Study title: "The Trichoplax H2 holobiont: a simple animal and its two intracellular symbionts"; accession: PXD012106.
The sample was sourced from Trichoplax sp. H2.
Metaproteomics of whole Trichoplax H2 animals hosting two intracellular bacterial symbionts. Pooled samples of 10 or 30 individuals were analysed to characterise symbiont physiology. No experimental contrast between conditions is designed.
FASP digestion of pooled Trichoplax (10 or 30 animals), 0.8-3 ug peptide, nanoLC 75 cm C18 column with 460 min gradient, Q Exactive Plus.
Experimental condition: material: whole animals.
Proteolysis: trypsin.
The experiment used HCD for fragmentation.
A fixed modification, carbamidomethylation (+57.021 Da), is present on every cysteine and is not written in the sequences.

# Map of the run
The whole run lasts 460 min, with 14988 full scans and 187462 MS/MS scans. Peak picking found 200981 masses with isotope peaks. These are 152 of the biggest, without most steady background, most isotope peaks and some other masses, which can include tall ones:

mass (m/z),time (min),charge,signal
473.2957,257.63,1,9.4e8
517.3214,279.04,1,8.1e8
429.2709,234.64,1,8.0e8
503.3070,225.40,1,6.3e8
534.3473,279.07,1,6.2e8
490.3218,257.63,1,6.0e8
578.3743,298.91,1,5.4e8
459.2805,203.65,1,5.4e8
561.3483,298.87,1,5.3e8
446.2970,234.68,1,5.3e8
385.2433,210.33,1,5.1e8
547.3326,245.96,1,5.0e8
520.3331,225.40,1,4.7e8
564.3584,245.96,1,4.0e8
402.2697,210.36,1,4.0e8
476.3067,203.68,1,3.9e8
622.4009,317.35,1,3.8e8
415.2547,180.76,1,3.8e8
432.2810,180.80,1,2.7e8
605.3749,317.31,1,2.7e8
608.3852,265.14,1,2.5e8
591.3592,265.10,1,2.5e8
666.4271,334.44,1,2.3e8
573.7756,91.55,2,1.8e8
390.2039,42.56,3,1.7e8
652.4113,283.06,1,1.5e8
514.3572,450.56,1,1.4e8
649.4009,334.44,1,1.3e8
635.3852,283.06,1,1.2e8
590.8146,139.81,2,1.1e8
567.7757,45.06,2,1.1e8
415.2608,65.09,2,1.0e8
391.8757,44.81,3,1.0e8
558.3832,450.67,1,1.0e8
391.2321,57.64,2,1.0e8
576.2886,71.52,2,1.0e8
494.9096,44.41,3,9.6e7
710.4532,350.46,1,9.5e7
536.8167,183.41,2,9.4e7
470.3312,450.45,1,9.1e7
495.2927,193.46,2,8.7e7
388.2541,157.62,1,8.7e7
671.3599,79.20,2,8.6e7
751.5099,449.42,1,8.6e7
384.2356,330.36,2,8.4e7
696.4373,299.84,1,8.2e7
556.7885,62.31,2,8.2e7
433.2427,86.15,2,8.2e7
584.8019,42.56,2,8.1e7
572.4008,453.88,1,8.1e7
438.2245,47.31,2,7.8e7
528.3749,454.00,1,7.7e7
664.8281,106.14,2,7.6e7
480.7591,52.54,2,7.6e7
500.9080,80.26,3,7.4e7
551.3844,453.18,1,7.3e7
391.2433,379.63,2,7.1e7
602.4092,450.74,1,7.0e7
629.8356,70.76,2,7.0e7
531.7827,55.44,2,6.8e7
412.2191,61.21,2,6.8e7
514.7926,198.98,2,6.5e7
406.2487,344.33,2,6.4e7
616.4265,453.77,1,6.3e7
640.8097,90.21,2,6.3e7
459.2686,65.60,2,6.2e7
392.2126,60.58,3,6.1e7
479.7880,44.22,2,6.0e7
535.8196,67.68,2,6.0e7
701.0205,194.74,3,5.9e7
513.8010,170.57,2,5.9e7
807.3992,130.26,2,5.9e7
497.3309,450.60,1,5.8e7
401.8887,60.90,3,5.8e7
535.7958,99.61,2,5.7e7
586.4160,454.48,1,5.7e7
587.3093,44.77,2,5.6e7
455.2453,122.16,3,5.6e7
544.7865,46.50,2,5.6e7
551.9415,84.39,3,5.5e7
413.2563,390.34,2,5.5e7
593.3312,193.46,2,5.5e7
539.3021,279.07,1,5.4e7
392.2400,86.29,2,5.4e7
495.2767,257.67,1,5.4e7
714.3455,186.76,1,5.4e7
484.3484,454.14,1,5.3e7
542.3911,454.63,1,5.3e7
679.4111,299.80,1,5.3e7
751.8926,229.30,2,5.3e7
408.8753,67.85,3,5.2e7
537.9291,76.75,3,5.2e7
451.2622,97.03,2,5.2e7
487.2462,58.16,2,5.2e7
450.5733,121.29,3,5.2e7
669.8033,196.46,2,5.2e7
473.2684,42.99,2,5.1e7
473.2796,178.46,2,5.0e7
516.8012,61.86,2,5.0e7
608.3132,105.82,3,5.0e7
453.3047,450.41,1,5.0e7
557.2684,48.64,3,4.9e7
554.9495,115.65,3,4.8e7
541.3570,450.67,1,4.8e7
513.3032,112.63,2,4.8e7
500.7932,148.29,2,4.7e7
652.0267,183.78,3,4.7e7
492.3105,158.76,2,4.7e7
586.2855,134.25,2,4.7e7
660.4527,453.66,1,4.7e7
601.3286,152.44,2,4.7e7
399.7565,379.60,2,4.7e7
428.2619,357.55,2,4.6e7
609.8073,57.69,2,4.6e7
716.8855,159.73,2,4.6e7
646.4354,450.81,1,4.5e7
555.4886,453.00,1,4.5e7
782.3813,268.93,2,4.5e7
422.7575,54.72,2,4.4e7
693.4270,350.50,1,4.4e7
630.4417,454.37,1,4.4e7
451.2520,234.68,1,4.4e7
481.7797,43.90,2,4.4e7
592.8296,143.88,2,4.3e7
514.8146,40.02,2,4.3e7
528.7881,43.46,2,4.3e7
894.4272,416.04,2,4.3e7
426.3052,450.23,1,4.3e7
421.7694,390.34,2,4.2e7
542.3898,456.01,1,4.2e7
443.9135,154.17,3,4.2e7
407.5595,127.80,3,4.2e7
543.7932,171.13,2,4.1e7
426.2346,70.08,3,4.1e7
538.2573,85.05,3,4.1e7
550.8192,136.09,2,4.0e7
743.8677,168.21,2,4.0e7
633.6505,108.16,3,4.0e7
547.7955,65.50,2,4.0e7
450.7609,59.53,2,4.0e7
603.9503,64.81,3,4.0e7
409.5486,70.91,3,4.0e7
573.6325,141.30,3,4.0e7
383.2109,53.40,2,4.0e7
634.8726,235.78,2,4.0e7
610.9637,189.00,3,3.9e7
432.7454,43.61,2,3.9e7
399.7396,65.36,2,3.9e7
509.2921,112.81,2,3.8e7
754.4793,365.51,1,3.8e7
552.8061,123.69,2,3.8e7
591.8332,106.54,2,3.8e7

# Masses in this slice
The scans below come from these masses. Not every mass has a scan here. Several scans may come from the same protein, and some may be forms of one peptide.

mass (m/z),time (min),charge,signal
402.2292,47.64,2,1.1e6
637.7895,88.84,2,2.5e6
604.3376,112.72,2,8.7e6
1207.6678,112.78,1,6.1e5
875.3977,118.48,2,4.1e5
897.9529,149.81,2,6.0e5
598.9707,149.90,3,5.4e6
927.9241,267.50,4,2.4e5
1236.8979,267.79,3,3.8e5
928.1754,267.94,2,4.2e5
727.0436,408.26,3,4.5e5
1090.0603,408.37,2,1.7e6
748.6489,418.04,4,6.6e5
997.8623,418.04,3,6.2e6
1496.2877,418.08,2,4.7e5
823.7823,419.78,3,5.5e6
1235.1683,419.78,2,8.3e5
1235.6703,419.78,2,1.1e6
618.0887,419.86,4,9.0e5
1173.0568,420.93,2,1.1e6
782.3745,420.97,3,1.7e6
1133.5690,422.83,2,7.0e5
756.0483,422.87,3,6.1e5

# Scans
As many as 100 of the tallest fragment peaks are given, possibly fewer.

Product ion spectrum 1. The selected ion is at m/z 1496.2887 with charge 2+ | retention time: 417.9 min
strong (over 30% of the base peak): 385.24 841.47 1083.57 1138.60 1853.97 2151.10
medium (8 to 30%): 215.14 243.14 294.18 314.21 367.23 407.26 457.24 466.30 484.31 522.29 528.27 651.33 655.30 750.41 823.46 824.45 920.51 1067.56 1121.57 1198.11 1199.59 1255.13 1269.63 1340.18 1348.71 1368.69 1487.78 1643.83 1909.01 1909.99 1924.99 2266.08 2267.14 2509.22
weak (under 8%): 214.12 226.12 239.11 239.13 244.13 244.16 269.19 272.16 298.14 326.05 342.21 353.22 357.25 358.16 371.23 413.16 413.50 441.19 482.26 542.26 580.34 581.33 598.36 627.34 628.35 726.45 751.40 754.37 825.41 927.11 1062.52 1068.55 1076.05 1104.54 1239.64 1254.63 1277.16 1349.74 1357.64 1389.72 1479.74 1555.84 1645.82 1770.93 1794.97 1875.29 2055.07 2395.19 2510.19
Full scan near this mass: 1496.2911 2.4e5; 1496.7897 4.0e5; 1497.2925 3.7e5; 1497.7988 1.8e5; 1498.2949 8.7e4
Labelled peaks: 294.18: y2 +FK | 407.26: y3 +L | 522.29: y4 +D | 651.33: y5 +E | 750.41: y6 +V | 920.51: y8 +GL | 1083.57: y9 +Y | 1269.63: y11 +AD | 1368.69: y12 +V | 1643.83: y14 +FQ | 1853.97: y16 +PI | 1924.99: y17 +A | 2151.10: y19 +PE | 1076.05: y19^2 | 1254.63: y22^2 +NKD | 215.14: b2 +TI | 314.21: b3 +V | 385.24: b4 +A | 484.31: b5 +V | 598.36: b6 +N | 726.45: b7 +K | 841.47: b8 +D | 1067.56: b10 +PE | 1138.60: b11 +A | 1909.01: b18 | 1121.57: b21^2 +YGL | 1479.74: y13-17 | 367.23: b4-18 | 466.30: b5-18 | 580.34: b6-18 | 581.33: b6-17 | 823.46: b8-18 | 824.45: b8-17 | 357.25: a4 | 1487.78: prec-17^2 | 214.12: internal VN | 243.14: internal NK | 244.13: internal KD | 298.14: internal PEA | 342.21: internal VNK | 413.16: internal DPEA | 457.24: internal VNKD
ID: TIVAVNKDPEAPIFQVADYGLVEDLFK [99%]

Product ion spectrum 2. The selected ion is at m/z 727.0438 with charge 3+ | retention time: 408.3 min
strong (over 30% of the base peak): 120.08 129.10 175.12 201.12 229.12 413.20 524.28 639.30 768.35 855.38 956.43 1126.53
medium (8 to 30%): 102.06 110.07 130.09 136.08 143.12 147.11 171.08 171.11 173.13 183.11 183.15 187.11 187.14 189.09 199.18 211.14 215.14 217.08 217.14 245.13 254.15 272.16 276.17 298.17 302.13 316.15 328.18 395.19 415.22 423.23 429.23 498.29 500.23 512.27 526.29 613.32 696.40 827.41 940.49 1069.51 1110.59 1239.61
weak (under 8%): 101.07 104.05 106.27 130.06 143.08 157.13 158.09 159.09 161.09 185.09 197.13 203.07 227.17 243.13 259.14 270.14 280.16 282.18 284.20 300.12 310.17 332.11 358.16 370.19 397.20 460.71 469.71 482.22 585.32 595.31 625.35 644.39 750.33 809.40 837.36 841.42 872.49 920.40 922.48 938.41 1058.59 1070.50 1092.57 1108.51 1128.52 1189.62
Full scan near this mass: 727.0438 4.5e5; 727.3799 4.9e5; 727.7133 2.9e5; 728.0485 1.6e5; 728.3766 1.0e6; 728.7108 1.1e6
Labelled peaks: 175.12: y1 +R | 276.17: y2 +T | 423.23: y3 +F | 524.28: y4 +T | 768.35: y6 +ED | 855.38: y7 +S | 956.43: y8 +T | 1069.51: y9 +I | 1126.53: y10 +G | 1239.61: y11 +I | 229.12: b2 +LD | 328.18: b3 +V | 415.22: b4 +S | 512.27: b5 +P | 625.35: b6 +I | 827.41: b8 +SD | 940.49: b9 +I | 1110.59: b11 +IG | 158.09: y1-17 | 259.14: y2-17 | 750.33: y6-18 | 837.36: y7-18 | 938.41: y8-18 | 469.71: y8-18^2 | 1108.51: y10-18 | 310.17: b3-18 | 397.20: b4-18 | 809.40: b8-18 | 922.48: b9-18 | 201.12: a2 | 143.12: internal IG-28 | 161.09: internal TS-28 | 171.08: internal TS-18 | 171.11: internal IG | 183.15: internal PI-28 | 185.09: internal SP | 187.11: internal VS | 187.14: internal IT-28 | 189.09: internal TS | 197.13: internal IT-18 | 199.18: internal II-28 | 203.07: internal SD | 211.14: internal PI | 215.14: internal IT | 217.08: internal SE | 227.17: internal II | 254.15: internal GIT-18 | 272.16: internal GIT | 280.16: internal SPI-18 | 284.20: internal IIG | 298.17: internal SPI | 302.13: internal DVS | 316.15: internal ISD | 332.11: internal SED | 413.20: internal PISD | 429.23: internal ISDI | 526.29: internal PISDI | 102.06: immonium E | 120.08: immonium F
ID: LDVSPISDIIGITSEDTFTR [99%]

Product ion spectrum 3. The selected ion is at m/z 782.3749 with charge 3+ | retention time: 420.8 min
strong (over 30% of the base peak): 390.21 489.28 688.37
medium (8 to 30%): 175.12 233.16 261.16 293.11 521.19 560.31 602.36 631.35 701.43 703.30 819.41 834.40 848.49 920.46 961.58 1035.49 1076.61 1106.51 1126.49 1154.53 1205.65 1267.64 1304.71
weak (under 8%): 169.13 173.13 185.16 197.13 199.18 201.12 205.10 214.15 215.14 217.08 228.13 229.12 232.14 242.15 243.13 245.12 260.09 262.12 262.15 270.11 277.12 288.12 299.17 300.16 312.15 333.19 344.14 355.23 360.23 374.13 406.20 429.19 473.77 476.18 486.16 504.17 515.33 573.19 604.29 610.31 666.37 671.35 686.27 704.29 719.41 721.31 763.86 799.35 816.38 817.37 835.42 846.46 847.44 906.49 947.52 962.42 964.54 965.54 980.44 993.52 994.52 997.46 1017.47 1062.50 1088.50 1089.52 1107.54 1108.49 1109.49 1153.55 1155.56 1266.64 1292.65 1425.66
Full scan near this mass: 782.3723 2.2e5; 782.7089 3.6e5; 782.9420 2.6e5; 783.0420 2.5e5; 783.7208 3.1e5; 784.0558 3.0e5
Labelled peaks: 175.12: y1 +R | 262.15: y2 +S | 333.19: y3 +A | 390.21: y4 +G | 489.28: y5 +V | 560.31: y6 +A | 631.35: y7 +A | 688.37: y8 +G | 819.41: y9 +M | 920.46: y10 +T | 1035.49: y11 +D | 1106.51: y12 +A | 260.09: b3 +SGD | 374.13: b4 +N | 521.19: b5 +F | 721.31: b7 +SL | 834.40: b8 +L | 997.46: b9 +Y | 1126.49: b10 +E | 1425.66: b13 +LAD | 245.12: y2-17 | 671.35: y8-17 | 1017.47: y11-18 | 1088.50: y12-18 | 504.17: b5-17 | 703.30: b7-18 | 704.29: b7-17 | 816.38: b8-18 | 817.37: b8-17 | 980.44: b9-17 | 1108.49: b10-18 | 173.13: internal SL-28 | 201.12: internal SL | 215.14: internal EL-28 | 217.08: internal DT | 228.13: internal AVG | 242.15: internal AAV | 243.13: internal EL | 262.12: internal NF | 270.11: internal ADT-18 | 288.12: internal ADT | 293.11: internal YE | 299.17: internal GAAV | 300.16: internal LAD | 406.20: internal LYE
ID: SGDNFSLLYELADTMGAAVGASR [99%]

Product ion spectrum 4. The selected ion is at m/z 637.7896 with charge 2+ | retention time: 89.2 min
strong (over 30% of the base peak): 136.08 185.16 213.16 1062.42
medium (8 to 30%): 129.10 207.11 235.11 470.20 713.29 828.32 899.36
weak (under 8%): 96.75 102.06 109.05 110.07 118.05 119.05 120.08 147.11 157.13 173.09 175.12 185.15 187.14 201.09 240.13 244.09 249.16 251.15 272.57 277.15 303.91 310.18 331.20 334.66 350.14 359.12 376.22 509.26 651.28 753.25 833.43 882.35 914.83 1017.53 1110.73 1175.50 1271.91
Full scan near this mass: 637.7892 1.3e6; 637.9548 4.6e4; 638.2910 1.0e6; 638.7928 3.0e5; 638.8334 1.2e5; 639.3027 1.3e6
Labelled peaks: 147.11: y1 +K | 310.18: y2 +Y | 470.20: y3 +C | 713.29: y5 +NE | 828.32: y6 +D | 899.36: y7 +A | 1062.42: y8 +Y | 1175.50: y9 +L | 213.16: b2 +VL | 376.22: b3 +Y | 129.10: y1-18 | 185.16: a2 | 207.11: internal YA-28 | 235.11: internal YA | 244.09: internal NE | 249.16: internal LY-28 | 277.15: internal LY | 350.14: internal YAD | 359.12: internal DNE | 102.06: immonium E | 136.08: immonium Y
ID: VLYADNECYK [99%]

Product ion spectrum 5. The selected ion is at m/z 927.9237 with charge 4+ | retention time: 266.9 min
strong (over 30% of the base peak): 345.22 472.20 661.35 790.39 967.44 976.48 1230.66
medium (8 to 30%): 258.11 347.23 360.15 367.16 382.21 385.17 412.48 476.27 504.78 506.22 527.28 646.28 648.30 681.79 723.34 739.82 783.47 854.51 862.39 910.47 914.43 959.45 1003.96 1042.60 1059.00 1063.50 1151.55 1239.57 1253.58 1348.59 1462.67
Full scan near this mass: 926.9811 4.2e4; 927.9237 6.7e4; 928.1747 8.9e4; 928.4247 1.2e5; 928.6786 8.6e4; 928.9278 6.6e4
Labelled peaks: 347.23: y3 +LSK | 476.27: y4 +E | 661.35: y6 +GQ | 790.39: y7 +E | 976.48: y8 +W | 1063.50: y9 +S | 1462.67: y13 | 967.44: y18^2 | 506.22: b5 | 648.30: b7 +AA | 862.39: b9 +DV | 1348.59: b15 | 959.45: y8-17 | 723.34: y13-17^2 | 258.11: internal EQ | 385.17: internal PSAE | 472.20: internal PSAES
ID: ATAFDAADVGSDAVGVEQAPSAESPNTSSWEGQELSK [90%]

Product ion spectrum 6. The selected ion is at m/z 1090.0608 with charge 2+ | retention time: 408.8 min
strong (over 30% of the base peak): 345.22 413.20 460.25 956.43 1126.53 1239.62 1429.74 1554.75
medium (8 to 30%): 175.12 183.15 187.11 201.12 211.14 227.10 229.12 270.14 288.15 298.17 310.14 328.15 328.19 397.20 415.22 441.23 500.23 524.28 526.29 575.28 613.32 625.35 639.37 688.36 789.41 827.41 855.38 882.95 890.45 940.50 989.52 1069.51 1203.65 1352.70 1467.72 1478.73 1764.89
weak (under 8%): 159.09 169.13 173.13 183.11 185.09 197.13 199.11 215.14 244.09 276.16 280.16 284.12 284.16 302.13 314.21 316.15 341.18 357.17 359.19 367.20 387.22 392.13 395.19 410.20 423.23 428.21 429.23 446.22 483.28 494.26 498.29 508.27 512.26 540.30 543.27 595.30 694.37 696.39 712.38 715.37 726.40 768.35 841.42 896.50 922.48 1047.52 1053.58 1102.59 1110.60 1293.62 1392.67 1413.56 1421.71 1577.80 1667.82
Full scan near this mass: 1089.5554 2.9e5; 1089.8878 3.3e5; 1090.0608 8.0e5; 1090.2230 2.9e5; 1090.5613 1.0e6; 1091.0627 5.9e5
The same neutral mass as scan 2, in a different charge state and at about the same time. Recurring here: scan 2's y2, y4, y6, y7, y8, y9, y10 and y11.
Labelled peaks: 175.12: y1 +R | 276.16: y2 +T | 524.28: y4 +TF | 768.35: y6 +ED | 855.38: y7 +S | 956.43: y8 +T | 1069.51: y9 +I | 1126.53: y10 +G | 1239.62: y11 +I | 1352.70: y12 +I | 1467.72: y13 +D | 1554.75: y14 +S | 1764.89: y16 +PI | 882.95: y16^2 | 229.12: b2 +LD | 328.19: b3 +V | 415.22: b4 +S | 625.35: b6 +PI | 712.38: b7 +S | 827.41: b8 +D | 940.50: b9 +I | 1053.58: b10 +I | 1110.60: b11 +G | 397.20: b4-18 | 494.26: b5-18 | 694.37: b7-18 | 922.48: b9-18 | 201.12: a2 | 387.22: a4 | 183.15: internal PI-28 | 185.09: internal SP | 187.11: internal VS | 197.13: internal IT-18 | 211.14: internal PI | 215.14: internal IT | 280.16: internal SPI-18 | 284.12: internal DVS-18 | 284.16: internal VSP | 298.17: internal SPI | 302.13: internal DVS | 316.15: internal ISD | 359.19: internal GITS | 413.20: internal PISD | 526.29: internal PISDI | 639.37: internal PISDII
ID: LDVSPISDIIGITSEDTFTR [99%]

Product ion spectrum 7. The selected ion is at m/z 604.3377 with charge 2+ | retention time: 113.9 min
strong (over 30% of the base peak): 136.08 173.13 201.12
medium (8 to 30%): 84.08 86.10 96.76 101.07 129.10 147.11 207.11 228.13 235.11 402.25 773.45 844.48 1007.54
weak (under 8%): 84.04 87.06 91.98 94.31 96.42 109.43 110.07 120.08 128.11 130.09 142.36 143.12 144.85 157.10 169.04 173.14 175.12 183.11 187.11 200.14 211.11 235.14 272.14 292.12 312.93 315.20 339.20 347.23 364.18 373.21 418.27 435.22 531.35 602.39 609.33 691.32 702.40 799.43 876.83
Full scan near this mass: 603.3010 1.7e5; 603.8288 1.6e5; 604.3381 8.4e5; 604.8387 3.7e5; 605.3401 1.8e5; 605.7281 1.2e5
Labelled peaks: 147.11: y1 +K | 347.23: y3 +TV | 418.27: y4 +A | 531.35: y5 +I | 602.39: y6 +A | 773.45: y8 +GN | 844.48: y9 +A | 1007.54: y10 +Y | 201.12: b2 +TV | 364.18: b3 +Y | 435.22: b4 +A | 129.10: y1-18 | 130.09: y1-17 | 183.11: b2-18 | 173.13: a2 | 207.11: internal YA-28 | 235.11: internal YA | 84.08: immonium K-17 | 86.10: immonium L/I | 87.06: immonium N | 136.08: immonium Y
ID: TVYAGNAIATVK [99%]

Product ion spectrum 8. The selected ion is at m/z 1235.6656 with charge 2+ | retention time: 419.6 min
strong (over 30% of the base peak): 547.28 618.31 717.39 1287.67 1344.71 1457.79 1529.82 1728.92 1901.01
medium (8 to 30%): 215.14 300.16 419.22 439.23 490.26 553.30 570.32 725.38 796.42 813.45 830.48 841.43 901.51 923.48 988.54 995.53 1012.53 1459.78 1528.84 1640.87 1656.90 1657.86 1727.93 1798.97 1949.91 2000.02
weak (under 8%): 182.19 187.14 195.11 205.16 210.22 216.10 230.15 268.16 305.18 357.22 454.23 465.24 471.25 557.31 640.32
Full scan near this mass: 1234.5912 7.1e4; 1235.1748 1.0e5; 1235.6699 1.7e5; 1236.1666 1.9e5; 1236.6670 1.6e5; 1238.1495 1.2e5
Labelled peaks: 305.18: y3 +ASK | 419.22: y4 +N | 490.26: y5 +A | 547.28: y6 +G | 618.31: y7 +A | 717.39: y8 +V | 830.48: y9 +L | 901.51: y10 +A | 988.54: y11 +S | 1287.67: y14 +GEI | 1344.71: y15 +G | 1457.79: y16 +I | 1528.84: y17 +A | 1656.90: y18 +Q | 1727.93: y19 +A | 1798.97: y20 +A | 471.25: b5 | 570.32: b6 +V | 813.45: b9 +TAA | 1012.53: b11 +QA | 268.16: b3-18 | 454.23: b5-17 | 553.30: b6-17 | 725.38: b8-17 | 796.42: b9-17 | 995.53: b11-17 | 187.14: internal TL-28 | 215.14: internal TL | 300.16: internal GEI
ID: ATLNAVTAAQAIGGEISALVAGANASK selected as M+1 [90%]

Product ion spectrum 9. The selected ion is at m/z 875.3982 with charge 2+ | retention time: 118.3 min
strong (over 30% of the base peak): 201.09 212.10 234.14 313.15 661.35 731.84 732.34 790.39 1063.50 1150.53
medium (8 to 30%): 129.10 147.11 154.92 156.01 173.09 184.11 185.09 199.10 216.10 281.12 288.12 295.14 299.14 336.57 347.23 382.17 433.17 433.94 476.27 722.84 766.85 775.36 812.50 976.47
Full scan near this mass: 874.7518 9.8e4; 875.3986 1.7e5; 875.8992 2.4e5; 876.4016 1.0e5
Relative to scan 5, the neutral mass is about 1958.88 Da lighter. Shared peaks include scan 5's y3, y4, y6, y7, y8 and y9.
Labelled peaks: 147.11: y1 +K | 234.14: y2 +S | 347.23: y3 +L | 476.27: y4 +E | 661.35: y6 +GQ | 790.39: y7 +E | 976.47: y8 +W | 1063.50: y9 +S | 1150.53: y10 +S | 731.84: y13^2 +PNT | 775.36: y14^2 +S | 201.09: b2 +AE | 288.12: b3 +S | 129.10: y1-18 | 722.84: y13-18^2 | 766.85: y14-17^2 | 173.09: a2 | 184.11: internal PN-28 | 185.09: internal SP | 212.10: internal PN | 216.10: internal NT | 281.12: internal SPN-18 | 295.14: internal PNT-18 | 299.14: internal SPN | 313.15: internal PNT | 732.34: y13^2 13C
ID: AESPNTSSWEGQELSK [99%]

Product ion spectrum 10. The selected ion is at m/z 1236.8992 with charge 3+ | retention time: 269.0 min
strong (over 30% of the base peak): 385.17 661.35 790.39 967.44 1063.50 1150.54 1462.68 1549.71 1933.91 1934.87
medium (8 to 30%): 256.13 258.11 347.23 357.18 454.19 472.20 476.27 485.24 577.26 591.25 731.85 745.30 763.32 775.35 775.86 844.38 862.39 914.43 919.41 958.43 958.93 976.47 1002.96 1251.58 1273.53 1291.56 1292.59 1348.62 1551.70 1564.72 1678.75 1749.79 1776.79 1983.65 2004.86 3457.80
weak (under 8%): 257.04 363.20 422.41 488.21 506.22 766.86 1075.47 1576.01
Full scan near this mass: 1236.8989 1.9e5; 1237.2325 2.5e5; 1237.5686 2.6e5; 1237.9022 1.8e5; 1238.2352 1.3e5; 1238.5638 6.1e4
Same neutral mass as scan 5, in a different charge state, but 2 min later. Shared peaks include scan 5's y3, y4, y6, y7, y8, y9, y13 and y18^2.
Labelled peaks: 347.23: y3 +LSK | 476.27: y4 +E | 661.35: y6 +GQ | 790.39: y7 +E | 976.47: y8 +W | 1063.50: y9 +S | 1150.54: y10 +S | 1251.58: y11 +T | 1462.68: y13 +PN | 731.85: y13^2 | 1549.71: y14 +S | 775.35: y14^2 | 1678.75: y15 +E | 1749.79: y16 +A | 1933.91: y18 +PS | 967.44: y18^2 | 1002.96: y19^2 +A | 506.22: b5 | 577.26: b6 +A | 763.32: b8 +AD | 862.39: b9 +V | 919.41: b10 +G | 1291.56: b14 | 1348.62: b15 +G | 766.86: y14-17^2 | 958.43: y18-18^2 | 958.93: y18-17^2 | 488.21: b5-18 | 745.30: b8-18 | 844.38: b9-18 | 256.13: internal APS | 258.11: internal EQ | 357.18: internal VEQ | 385.17: internal PSAE | 472.20: internal PSAES | 775.86: y14^2 13C
ID: ATAFDAADVGSDAVGVEQAPSAESPNTSSWEGQELSK [99%]

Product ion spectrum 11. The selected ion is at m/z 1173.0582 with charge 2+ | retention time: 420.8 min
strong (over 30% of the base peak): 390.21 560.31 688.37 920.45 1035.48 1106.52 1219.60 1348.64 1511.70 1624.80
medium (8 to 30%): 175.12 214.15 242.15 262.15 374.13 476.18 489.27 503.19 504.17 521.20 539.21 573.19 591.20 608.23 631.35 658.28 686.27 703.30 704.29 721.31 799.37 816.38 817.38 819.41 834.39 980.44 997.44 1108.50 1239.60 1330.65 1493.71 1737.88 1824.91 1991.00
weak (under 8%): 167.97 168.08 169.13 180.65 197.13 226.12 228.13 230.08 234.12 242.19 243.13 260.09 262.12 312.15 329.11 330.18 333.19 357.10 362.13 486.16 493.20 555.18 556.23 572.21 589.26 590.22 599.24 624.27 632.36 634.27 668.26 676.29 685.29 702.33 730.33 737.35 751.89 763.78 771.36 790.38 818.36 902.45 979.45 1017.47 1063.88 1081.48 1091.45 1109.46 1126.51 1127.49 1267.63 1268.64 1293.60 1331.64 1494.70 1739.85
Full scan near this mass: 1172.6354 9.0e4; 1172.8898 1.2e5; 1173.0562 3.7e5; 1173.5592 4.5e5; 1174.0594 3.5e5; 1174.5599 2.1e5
Same neutral mass as scan 3, in a different charge state and at about the same time. Recurring here: that scan's y5, y6, y7, y8, y9, y10, y11 and y12.
Labelled peaks: 175.12: y1 +R | 262.15: y2 +S | 333.19: y3 +A | 390.21: y4 +G | 489.27: y5 +V | 560.31: y6 +A | 631.35: y7 +A | 688.37: y8 +G | 819.41: y9 +M | 920.45: y10 +T | 1035.48: y11 +D | 1106.52: y12 +A | 1219.60: y13 +L | 1348.64: y14 +E | 1511.70: y15 +Y | 1624.80: y16 +L | 1737.88: y17 +L | 1824.91: y18 +S | 260.09: b3 +SGD | 374.13: b4 +N | 521.20: b5 +F | 608.23: b6 +S | 721.31: b7 +L | 834.39: b8 +L | 1126.51: b10 +YE | 902.45: y10-18 | 1017.47: y11-18 | 1330.65: y14-18 | 1493.71: y15-18 | 1494.70: y15-17 | 357.10: b4-17 | 503.19: b5-18 | 504.17: b5-17 | 590.22: b6-18 | 591.20: b6-17 | 703.30: b7-18 | 816.38: b8-18 | 817.38: b8-17 | 979.45: b9-18 | 980.44: b9-17 | 1108.50: b10-18 | 1109.46: b10-17 | 1293.60: b12-17 | 493.20: a5 | 228.13: internal AVG | 230.08: internal DN | 234.12: internal NF-28 | 242.15: internal AAV | 243.13: internal EL | 262.12: internal NF
ID: SGDNFSLLYELADTMGAAVGASR [99%]

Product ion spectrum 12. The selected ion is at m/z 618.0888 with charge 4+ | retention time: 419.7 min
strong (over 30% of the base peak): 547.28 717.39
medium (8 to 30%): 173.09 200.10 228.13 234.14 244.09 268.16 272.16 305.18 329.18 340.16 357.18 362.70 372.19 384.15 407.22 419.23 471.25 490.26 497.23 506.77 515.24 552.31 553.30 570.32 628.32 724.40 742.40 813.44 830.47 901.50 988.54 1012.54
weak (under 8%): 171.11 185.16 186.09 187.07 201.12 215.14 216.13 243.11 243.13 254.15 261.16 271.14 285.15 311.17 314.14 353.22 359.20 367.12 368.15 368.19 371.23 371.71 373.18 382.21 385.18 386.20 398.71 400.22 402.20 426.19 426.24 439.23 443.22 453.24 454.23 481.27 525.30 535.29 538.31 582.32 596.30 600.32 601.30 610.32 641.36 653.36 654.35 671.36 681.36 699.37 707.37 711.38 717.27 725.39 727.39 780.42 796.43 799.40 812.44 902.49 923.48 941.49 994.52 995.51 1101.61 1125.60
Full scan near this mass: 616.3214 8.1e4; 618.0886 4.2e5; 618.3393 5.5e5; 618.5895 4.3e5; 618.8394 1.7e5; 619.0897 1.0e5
Labelled peaks: 234.14: y2 +SK | 305.18: y3 +A | 419.23: y4 +N | 490.26: y5 +A | 547.28: y6 +G | 717.39: y8 +VA | 359.20: y8^2 | 830.47: y9 +L | 901.50: y10 +A | 988.54: y11 +S | 1101.61: y12 +I | 173.09: b2 +AT | 400.22: b4 +LN | 471.25: b5 +A | 570.32: b6 +V | 671.36: b7 +T | 742.40: b8 +A | 813.44: b9 +A | 941.49: b10 +Q | 1012.54: b11 +A | 216.13: y2-18 | 402.20: y4-17 | 600.32: y7-18 | 601.30: y7-17 | 699.37: y8-18 | 407.22: y9-17^2 | 268.16: b3-18 | 382.21: b4-18 | 453.24: b5-18 | 454.23: b5-17 | 552.31: b6-18 | 553.30: b6-17 | 653.36: b7-18 | 654.35: b7-17 | 724.40: b8-18 | 725.39: b8-17 | 923.48: b10-18 | 994.52: b11-18 | 995.51: b11-17 | 171.11: internal AV | 186.09: internal NA | 187.07: internal GE | 200.10: internal AQ | 201.12: internal VT | 215.14: internal TL | 228.13: internal LN | 243.11: internal GAN | 243.13: internal EI | 244.09: internal GGE | 254.15: internal AVT-18 | 271.14: internal AAQ | 272.16: internal AVT | 285.15: internal NAV | 311.17: internal TLN-18 | 314.14: internal AGAN | 329.18: internal TLN | 357.18: internal IGGE | 371.23: internal SALV | 372.19: internal TAAQ
ID: ATLNAVTAAQAIGGEISALVAGANASK [99%]

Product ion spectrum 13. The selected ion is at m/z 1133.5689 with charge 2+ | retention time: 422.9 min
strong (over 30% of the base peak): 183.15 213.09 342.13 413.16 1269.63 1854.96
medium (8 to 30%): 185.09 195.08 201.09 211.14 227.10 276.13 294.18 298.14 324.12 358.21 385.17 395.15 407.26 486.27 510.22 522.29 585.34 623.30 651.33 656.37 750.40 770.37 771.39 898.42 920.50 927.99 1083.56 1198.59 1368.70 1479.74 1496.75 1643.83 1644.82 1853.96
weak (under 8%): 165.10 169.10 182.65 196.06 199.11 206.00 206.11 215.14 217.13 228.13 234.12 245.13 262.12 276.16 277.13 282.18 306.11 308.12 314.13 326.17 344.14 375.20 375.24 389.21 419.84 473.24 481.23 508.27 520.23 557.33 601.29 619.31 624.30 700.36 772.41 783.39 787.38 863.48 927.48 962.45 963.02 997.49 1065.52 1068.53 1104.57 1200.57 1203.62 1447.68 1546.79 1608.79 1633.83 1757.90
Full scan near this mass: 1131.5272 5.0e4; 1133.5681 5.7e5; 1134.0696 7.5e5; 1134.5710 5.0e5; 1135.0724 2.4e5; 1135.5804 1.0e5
Against scan 1, this peptide measures about 725.44 Da lighter. Shared peaks include scan 1's y5, y6, y8, y9, y11, y12, y14 and y16. Shifted by that mass: scan 1's b10 to 342.13 (b3 here), b11 to 413.16 (b4 here).
Labelled peaks: 294.18: y2 +FK | 407.26: y3 +L | 522.29: y4 +D | 651.33: y5 +E | 750.40: y6 +V | 863.48: y7 +L | 920.50: y8 +G | 1083.56: y9 +Y | 1198.59: y10 +D | 1269.63: y11 +A | 1368.70: y12 +V | 1496.75: y13 +Q | 1643.83: y14 +F | 1853.96: y16 +PI | 927.48: y16^2 | 213.09: b2 +DP | 342.13: b3 +E | 413.16: b4 +A | 510.22: b5 +P | 623.30: b6 +I | 770.37: b7 +F | 898.42: b8 +Q | 997.49: b9 +V | 1068.53: b10 +A | 1479.74: y13-17 | 195.08: b2-18 | 324.12: b3-18 | 395.15: b4-18 | 185.09: a2 | 314.13: a3 | 385.17: a4 | 169.10: internal AP | 183.15: internal PI-28 | 199.11: internal PE-28 | 201.09: internal EA | 211.14: internal PI | 227.10: internal PE | 228.13: internal QV | 276.13: internal FQ | 282.18: internal API | 298.14: internal PEA | 344.14: internal VED | 358.21: internal PIF | 375.20: internal FQV | 389.21: internal IFQ | 486.27: internal PIFQ | 508.27: internal PEAPI | 585.34: internal PIFQV | 656.37: internal PIFQVA | 1644.82: y14 13C | 1854.96: y16 13C
ID: DPEAPIFQVADYGLVEDLFK [99%]

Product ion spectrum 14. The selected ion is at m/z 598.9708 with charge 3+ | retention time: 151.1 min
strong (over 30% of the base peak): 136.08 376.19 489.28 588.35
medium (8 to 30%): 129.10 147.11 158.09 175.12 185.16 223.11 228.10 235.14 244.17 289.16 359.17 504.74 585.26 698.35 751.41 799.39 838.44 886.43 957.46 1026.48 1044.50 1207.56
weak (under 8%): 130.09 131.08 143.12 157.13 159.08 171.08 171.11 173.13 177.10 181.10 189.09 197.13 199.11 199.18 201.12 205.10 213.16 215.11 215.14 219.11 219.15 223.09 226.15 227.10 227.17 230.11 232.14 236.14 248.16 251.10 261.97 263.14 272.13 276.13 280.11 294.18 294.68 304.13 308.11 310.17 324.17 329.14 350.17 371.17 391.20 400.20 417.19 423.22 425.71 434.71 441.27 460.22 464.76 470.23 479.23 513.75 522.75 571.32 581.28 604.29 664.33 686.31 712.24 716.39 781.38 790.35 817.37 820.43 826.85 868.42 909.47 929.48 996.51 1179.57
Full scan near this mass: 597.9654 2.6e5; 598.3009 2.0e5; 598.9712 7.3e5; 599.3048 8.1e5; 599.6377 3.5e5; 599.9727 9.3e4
Labelled peaks: 175.12: y1 +R | 232.14: y2 +G | 289.16: y3 +G | 376.19: y4 +S | 489.28: y5 +I | 588.35: y6 +V | 294.68: y6^2 | 751.41: y7 +Y | 838.44: y8 +S | 909.47: y9 +A | 996.51: y10 +S | 359.17: b3 +SDR | 585.26: b5 +PE | 698.35: b6 +L | 799.39: b7 +T | 400.20: b7^2 | 886.43: b8 +S | 957.46: b9 +A | 479.23: b9^2 | 1044.50: b10 +S | 522.75: b10^2 | 1207.56: b11 +Y | 604.29: b11^2 | 158.09: y1-17 | 215.11: y2-17 | 272.13: y3-17 | 236.14: y5-18^2 | 571.32: y6-17 | 820.43: y8-18 | 781.38: b7-18 | 391.20: b7-18^2 | 868.42: b8-18 | 434.71: b8-18^2 | 470.23: b9-18^2 | 1026.48: b10-18 | 513.75: b10-18^2 | 1179.57: a11 | 131.08: internal SA-28 | 159.08: internal SA | 171.08: internal TS-18 | 173.13: internal IS-28 | 185.16: internal VI-28 | 189.09: internal TS | 197.13: internal LT-18 | 199.11: internal PE-28 | 201.12: internal IS | 213.16: internal VI | 215.14: internal LT | 223.11: internal SY-28 | 227.10: internal PE | 235.14: internal YV-28 | 251.10: internal SY | 263.14: internal YV | 350.17: internal SYV | 136.08: immonium Y
ID: SDRPELTSASYVISGGR [99%]

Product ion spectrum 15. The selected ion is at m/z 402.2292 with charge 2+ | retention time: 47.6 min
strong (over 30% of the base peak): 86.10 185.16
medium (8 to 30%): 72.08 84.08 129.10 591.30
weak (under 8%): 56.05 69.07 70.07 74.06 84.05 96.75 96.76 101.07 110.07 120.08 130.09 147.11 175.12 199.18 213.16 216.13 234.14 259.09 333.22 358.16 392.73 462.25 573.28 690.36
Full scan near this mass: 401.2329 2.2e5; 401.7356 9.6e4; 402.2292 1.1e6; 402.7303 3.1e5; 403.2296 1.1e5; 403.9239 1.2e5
Labelled peaks: 147.11: y1 +K | 234.14: y2 +S | 333.22: y3 +V | 462.25: y4 +E | 591.30: y5 +E | 690.36: y6 +V | 213.16: b2 +IV | 129.10: y1-18 | 130.09: y1-17 | 216.13: y2-18 | 573.28: y5-18 | 185.16: a2 | 259.09: internal EE | 358.16: internal VEE | 72.08: immonium V | 84.05: immonium E-18 | 84.08: immonium K-17 | 86.10: immonium L/I
ID: IVEEVSK [75%] or LVEEVSK [20%]
The I/L forms fit the peaks equally well.

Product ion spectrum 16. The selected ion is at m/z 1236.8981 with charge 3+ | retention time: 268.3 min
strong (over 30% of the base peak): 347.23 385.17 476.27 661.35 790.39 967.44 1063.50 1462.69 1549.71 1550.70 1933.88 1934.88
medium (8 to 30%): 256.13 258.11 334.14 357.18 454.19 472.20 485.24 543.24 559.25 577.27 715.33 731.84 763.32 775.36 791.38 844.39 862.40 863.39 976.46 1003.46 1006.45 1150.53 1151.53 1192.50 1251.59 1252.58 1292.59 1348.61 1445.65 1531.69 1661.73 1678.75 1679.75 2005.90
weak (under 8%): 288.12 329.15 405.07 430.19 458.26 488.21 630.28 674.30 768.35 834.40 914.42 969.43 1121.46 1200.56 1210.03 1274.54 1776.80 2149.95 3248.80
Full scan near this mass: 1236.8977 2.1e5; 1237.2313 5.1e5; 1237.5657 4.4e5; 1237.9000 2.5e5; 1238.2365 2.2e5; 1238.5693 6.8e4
Same precursor as scan 10. The peaks in common include that scan's y11, y13, y13^2, y14, y14^2, y15, y18 and y18^2.
Labelled peaks: 347.23: y3 +LSK | 476.27: y4 +E | 661.35: y6 +GQ | 790.39: y7 +E | 976.46: y8 +W | 1063.50: y9 +S | 1150.53: y10 +S | 1251.59: y11 +T | 1462.69: y13 +PN | 731.84: y13^2 | 1549.71: y14 +S | 775.36: y14^2 | 1678.75: y15 +E | 1933.88: y18 +PSA | 967.44: y18^2 | 577.27: b6 | 763.32: b8 +AD | 862.40: b9 +V | 1006.45: b11 +GS | 1121.46: b12 +D | 1192.50: b13 +A | 1348.61: b15 +VG | 458.26: y4-18 | 674.30: y12-18^2 | 1445.65: y13-17 | 1531.69: y14-18 | 1661.73: y15-17 | 1200.56: y23-18^2 | 488.21: b5-18 | 559.25: b6-18 | 630.28: b7-18 | 844.39: b9-18 | 834.40: a9 | 256.13: internal APS | 258.11: internal EQ | 288.12: internal SAE | 329.15: internal EQA | 334.14: internal AFD | 357.18: internal VEQ | 385.17: internal PSAE | 472.20: internal PSAES | 1151.53: y10 13C | 1550.70: y14 13C | 1934.88: y18 13C
ID: ATAFDAADVGSDAVGVEQAPSAESPNTSSWEGQELSK [99%]

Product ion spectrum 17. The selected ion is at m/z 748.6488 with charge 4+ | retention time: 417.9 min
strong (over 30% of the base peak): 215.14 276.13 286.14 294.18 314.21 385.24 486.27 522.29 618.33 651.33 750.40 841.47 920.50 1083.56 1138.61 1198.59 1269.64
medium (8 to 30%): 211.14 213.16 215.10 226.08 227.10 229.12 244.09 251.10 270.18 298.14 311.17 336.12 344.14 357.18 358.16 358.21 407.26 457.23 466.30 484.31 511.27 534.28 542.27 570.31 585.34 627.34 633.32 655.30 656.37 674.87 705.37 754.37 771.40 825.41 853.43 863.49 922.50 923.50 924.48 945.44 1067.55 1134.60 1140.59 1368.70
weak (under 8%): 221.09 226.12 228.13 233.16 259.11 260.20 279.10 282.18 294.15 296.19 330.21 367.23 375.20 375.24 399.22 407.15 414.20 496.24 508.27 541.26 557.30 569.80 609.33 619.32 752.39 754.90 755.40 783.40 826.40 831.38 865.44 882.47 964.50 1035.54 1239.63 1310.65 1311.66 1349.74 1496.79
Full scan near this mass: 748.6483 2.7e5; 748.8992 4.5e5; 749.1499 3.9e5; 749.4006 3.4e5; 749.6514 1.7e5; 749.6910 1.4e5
The same neutral mass as scan 1, at another charge and at about the same time. Recurring here: that scan's y3, y4, y5, y6, y8, y9, y11 and y12.
Labelled peaks: 294.18: y2 +FK | 407.26: y3 +L | 522.29: y4 +D | 651.33: y5 +E | 750.40: y6 +V | 863.49: y7 +L | 920.50: y8 +G | 1083.56: y9 +Y | 1198.59: y10 +D | 1269.64: y11 +A | 1368.70: y12 +V | 215.14: b2 +TI | 314.21: b3 +V | 385.24: b4 +A | 484.31: b5 +V | 841.47: b8 +NKD | 534.28: b10^2 +PE | 1138.61: b11 +A | 569.80: b11^2 | 618.33: b12^2 +P | 674.87: b13^2 +I | 633.32: y5-18 | 296.19: b3-18 | 367.23: b4-18 | 466.30: b5-18 | 609.33: b12-18^2 | 211.14: internal PI | 213.16: internal IV | 221.09: internal YG | 227.10: internal PE | 228.13: internal QV | 229.12: internal VE | 251.10: internal DY-28 | 270.18: internal VAV | 276.13: internal FQ | 279.10: internal DY | 282.18: internal API | 286.14: internal VAD | 298.14: internal PEA | 336.12: internal DYG | 344.14: internal VED | 358.16: internal EDL | 358.21: internal PIF | 399.22: internal GLVE | 407.15: internal ADYG | 414.20: internal QVAD | 457.23: internal LVED | 486.27: internal PIFQ | 508.27: internal PEAPI | 585.34: internal PIFQV | 656.37: internal PIFQVA
ID: TIVAVNKDPEAPIFQVADYGLVEDLFK [99%]

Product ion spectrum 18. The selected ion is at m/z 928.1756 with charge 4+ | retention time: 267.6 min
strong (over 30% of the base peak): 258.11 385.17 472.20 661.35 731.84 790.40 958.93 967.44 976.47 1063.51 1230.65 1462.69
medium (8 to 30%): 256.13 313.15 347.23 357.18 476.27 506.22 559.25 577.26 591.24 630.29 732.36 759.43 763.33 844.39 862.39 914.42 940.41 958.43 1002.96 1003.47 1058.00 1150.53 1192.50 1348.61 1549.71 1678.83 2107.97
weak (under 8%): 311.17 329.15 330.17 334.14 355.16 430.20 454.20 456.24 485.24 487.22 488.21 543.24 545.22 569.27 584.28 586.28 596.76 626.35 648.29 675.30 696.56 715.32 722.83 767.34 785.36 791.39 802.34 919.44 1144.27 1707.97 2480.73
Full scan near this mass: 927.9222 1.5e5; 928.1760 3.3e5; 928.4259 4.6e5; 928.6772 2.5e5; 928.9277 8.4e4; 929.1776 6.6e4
Labelled peaks: 347.23: y3 +LSK | 476.27: y4 +E | 661.35: y6 +GQ | 790.40: y7 +E | 976.47: y8 +W | 1063.51: y9 +S | 1150.53: y10 +S | 1462.69: y13 +PNT | 731.84: y13^2 | 1549.71: y14 +S | 967.44: y18^2 | 1002.96: y19^2 +A | 506.22: b5 | 577.26: b6 +A | 763.33: b8 +AD | 862.39: b9 +V | 1192.50: b13 | 1348.61: b15 +VG | 722.83: y13-18^2 | 958.93: y18-17^2 | 488.21: b5-18 | 559.25: b6-18 | 630.29: b7-18 | 844.39: b9-18 | 256.13: internal APS | 258.11: internal EQ | 313.15: internal PNT | 329.15: internal EQA | 330.17: internal ELS | 357.18: internal VEQ | 385.17: internal PSAE | 472.20: internal PSAES | 487.22: internal PNTSS | 1003.47: y19^2 13C
ID: ATAFDAADVGSDAVGVEQAPSAESPNTSSWEGQELSK selected as M+1 [98%]

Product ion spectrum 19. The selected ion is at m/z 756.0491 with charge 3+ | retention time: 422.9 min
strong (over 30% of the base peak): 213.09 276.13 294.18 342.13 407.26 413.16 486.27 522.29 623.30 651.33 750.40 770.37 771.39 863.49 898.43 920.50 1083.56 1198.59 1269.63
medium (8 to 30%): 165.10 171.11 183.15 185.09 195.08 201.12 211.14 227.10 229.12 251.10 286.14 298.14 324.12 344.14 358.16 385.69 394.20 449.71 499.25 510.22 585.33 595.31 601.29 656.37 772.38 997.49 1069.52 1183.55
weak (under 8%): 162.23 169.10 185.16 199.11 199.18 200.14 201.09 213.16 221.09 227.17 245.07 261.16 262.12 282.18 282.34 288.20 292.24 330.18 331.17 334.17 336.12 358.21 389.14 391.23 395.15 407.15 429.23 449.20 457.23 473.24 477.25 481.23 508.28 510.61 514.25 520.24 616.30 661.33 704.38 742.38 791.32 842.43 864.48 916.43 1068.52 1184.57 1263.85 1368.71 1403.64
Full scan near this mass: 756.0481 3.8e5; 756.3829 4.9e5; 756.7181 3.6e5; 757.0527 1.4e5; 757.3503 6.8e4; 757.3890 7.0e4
Same neutral mass as scan 13, in a different charge state and at about the same time. The peaks in common include that scan's y5, y6, y7, y8, y9, y10, y11 and y12.
Labelled peaks: 294.18: y2 +FK | 407.26: y3 +L | 522.29: y4 +D | 651.33: y5 +E | 750.40: y6 +V | 863.49: y7 +L | 920.50: y8 +G | 1083.56: y9 +Y | 1198.59: y10 +D | 1269.63: y11 +A | 1368.71: y12 +V | 213.09: b2 +DP | 342.13: b3 +E | 413.16: b4 +A | 510.22: b5 +P | 623.30: b6 +I | 770.37: b7 +F | 898.43: b8 +Q | 997.49: b9 +V | 1068.52: b10 +A | 1183.55: b11 +D | 1403.64: b13 +YG | 195.08: b2-18 | 324.12: b3-18 | 395.15: b4-18 | 185.09: a2 | 595.31: a6 | 742.38: a7 | 169.10: internal AP | 171.11: internal VA | 183.15: internal PI-28 | 185.16: internal LV-28 | 199.11: internal PE-28 | 201.09: internal EA | 201.12: internal VE-28 | 211.14: internal PI | 213.16: internal LV | 221.09: internal YG | 227.10: internal PE | 229.12: internal VE | 245.07: internal ED | 261.16: internal IF | 276.13: internal FQ | 286.14: internal VAD | 298.14: internal PEA | 334.17: internal YGL | 336.12: internal DYG | 344.14: internal VED | 358.16: internal EDL | 358.21: internal PIF | 449.20: internal VADY | 457.23: internal LVED | 486.27: internal PIFQ | 508.28: internal PEAPI | 585.33: internal PIFQV
ID: DPEAPIFQVADYGLVEDLFK [98%]

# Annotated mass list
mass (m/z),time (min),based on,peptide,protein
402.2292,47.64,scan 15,IVEEVSK (I or L uncertain),Electron transfer flavoprotein subunit alpha (B3RRS3)
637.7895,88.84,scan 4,VLYADNECYK,Electron transfer flavoprotein subunit alpha (B3RRS3)
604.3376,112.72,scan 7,TVYAGNAIATVK,Electron transfer flavoprotein subunit alpha (B3RRS3)
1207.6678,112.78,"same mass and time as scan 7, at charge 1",TVYAGNAIATVK,Electron transfer flavoprotein subunit alpha (B3RRS3)
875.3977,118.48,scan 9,AESPNTSSWEGQELSK,Electron transfer flavoprotein subunit alpha (B3RRS3)
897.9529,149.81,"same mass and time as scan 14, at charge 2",SDRPELTSASYVISGGR,Electron transfer flavoprotein subunit alpha (B3RRS3)
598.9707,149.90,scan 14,SDRPELTSASYVISGGR,Electron transfer flavoprotein subunit alpha (B3RRS3)
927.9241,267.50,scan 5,ATAFDAADVGSDAVGVEQAPSAESPNTSSWEGQELSK,Electron transfer flavoprotein subunit alpha (B3RRS3)
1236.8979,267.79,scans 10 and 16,ATAFDAADVGSDAVGVEQAPSAESPNTSSWEGQELSK,Electron transfer flavoprotein subunit alpha (B3RRS3)
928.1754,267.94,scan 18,ATAFDAADVGSDAVGVEQAPSAESPNTSSWEGQELSK selected as M+1,Electron transfer flavoprotein subunit alpha (B3RRS3)
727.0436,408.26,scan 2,LDVSPISDIIGITSEDTFTR,Electron transfer flavoprotein subunit alpha (B3RRS3)
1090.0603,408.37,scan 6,LDVSPISDIIGITSEDTFTR,Electron transfer flavoprotein subunit alpha (B3RRS3)
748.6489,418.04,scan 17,TIVAVNKDPEAPIFQVADYGLVEDLFK,Electron transfer flavoprotein subunit alpha (B3RRS3)
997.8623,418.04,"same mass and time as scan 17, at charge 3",TIVAVNKDPEAPIFQVADYGLVEDLFK,Electron transfer flavoprotein subunit alpha (B3RRS3)
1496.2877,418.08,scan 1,TIVAVNKDPEAPIFQVADYGLVEDLFK,Electron transfer flavoprotein subunit alpha (B3RRS3)
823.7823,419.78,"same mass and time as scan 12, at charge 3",ATLNAVTAAQAIGGEISALVAGANASK,Electron transfer flavoprotein subunit alpha (B3RRS3)
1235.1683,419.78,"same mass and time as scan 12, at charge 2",ATLNAVTAAQAIGGEISALVAGANASK,Electron transfer flavoprotein subunit alpha (B3RRS3)
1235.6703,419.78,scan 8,ATLNAVTAAQAIGGEISALVAGANASK selected as M+1,Electron transfer flavoprotein subunit alpha (B3RRS3)
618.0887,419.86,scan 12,ATLNAVTAAQAIGGEISALVAGANASK,Electron transfer flavoprotein subunit alpha (B3RRS3)
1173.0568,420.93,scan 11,SGDNFSLLYELADTMGAAVGASR,Electron transfer flavoprotein subunit alpha (B3RRS3)
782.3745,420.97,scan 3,SGDNFSLLYELADTMGAAVGASR,Electron transfer flavoprotein subunit alpha (B3RRS3)
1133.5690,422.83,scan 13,DPEAPIFQVADYGLVEDLFK,Electron transfer flavoprotein subunit alpha (B3RRS3)
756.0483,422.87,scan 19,DPEAPIFQVADYGLVEDLFK,Electron transfer flavoprotein subunit alpha (B3RRS3)

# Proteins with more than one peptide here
- Scans 1, 2, 3, 4, 5, 6, 7, 8, 9, 10, 11, 12, 13, 14, 15, 16, 17, 18 and 19: 11 peptides of Electron transfer flavoprotein subunit alpha (TRIADDRAFT_63743, B3RRS3, Trichoplax adhaerens). These scans cover residues 43-76, 83-92, 134-165, 177-230, 234-256 and 302-328 of its 343 residues.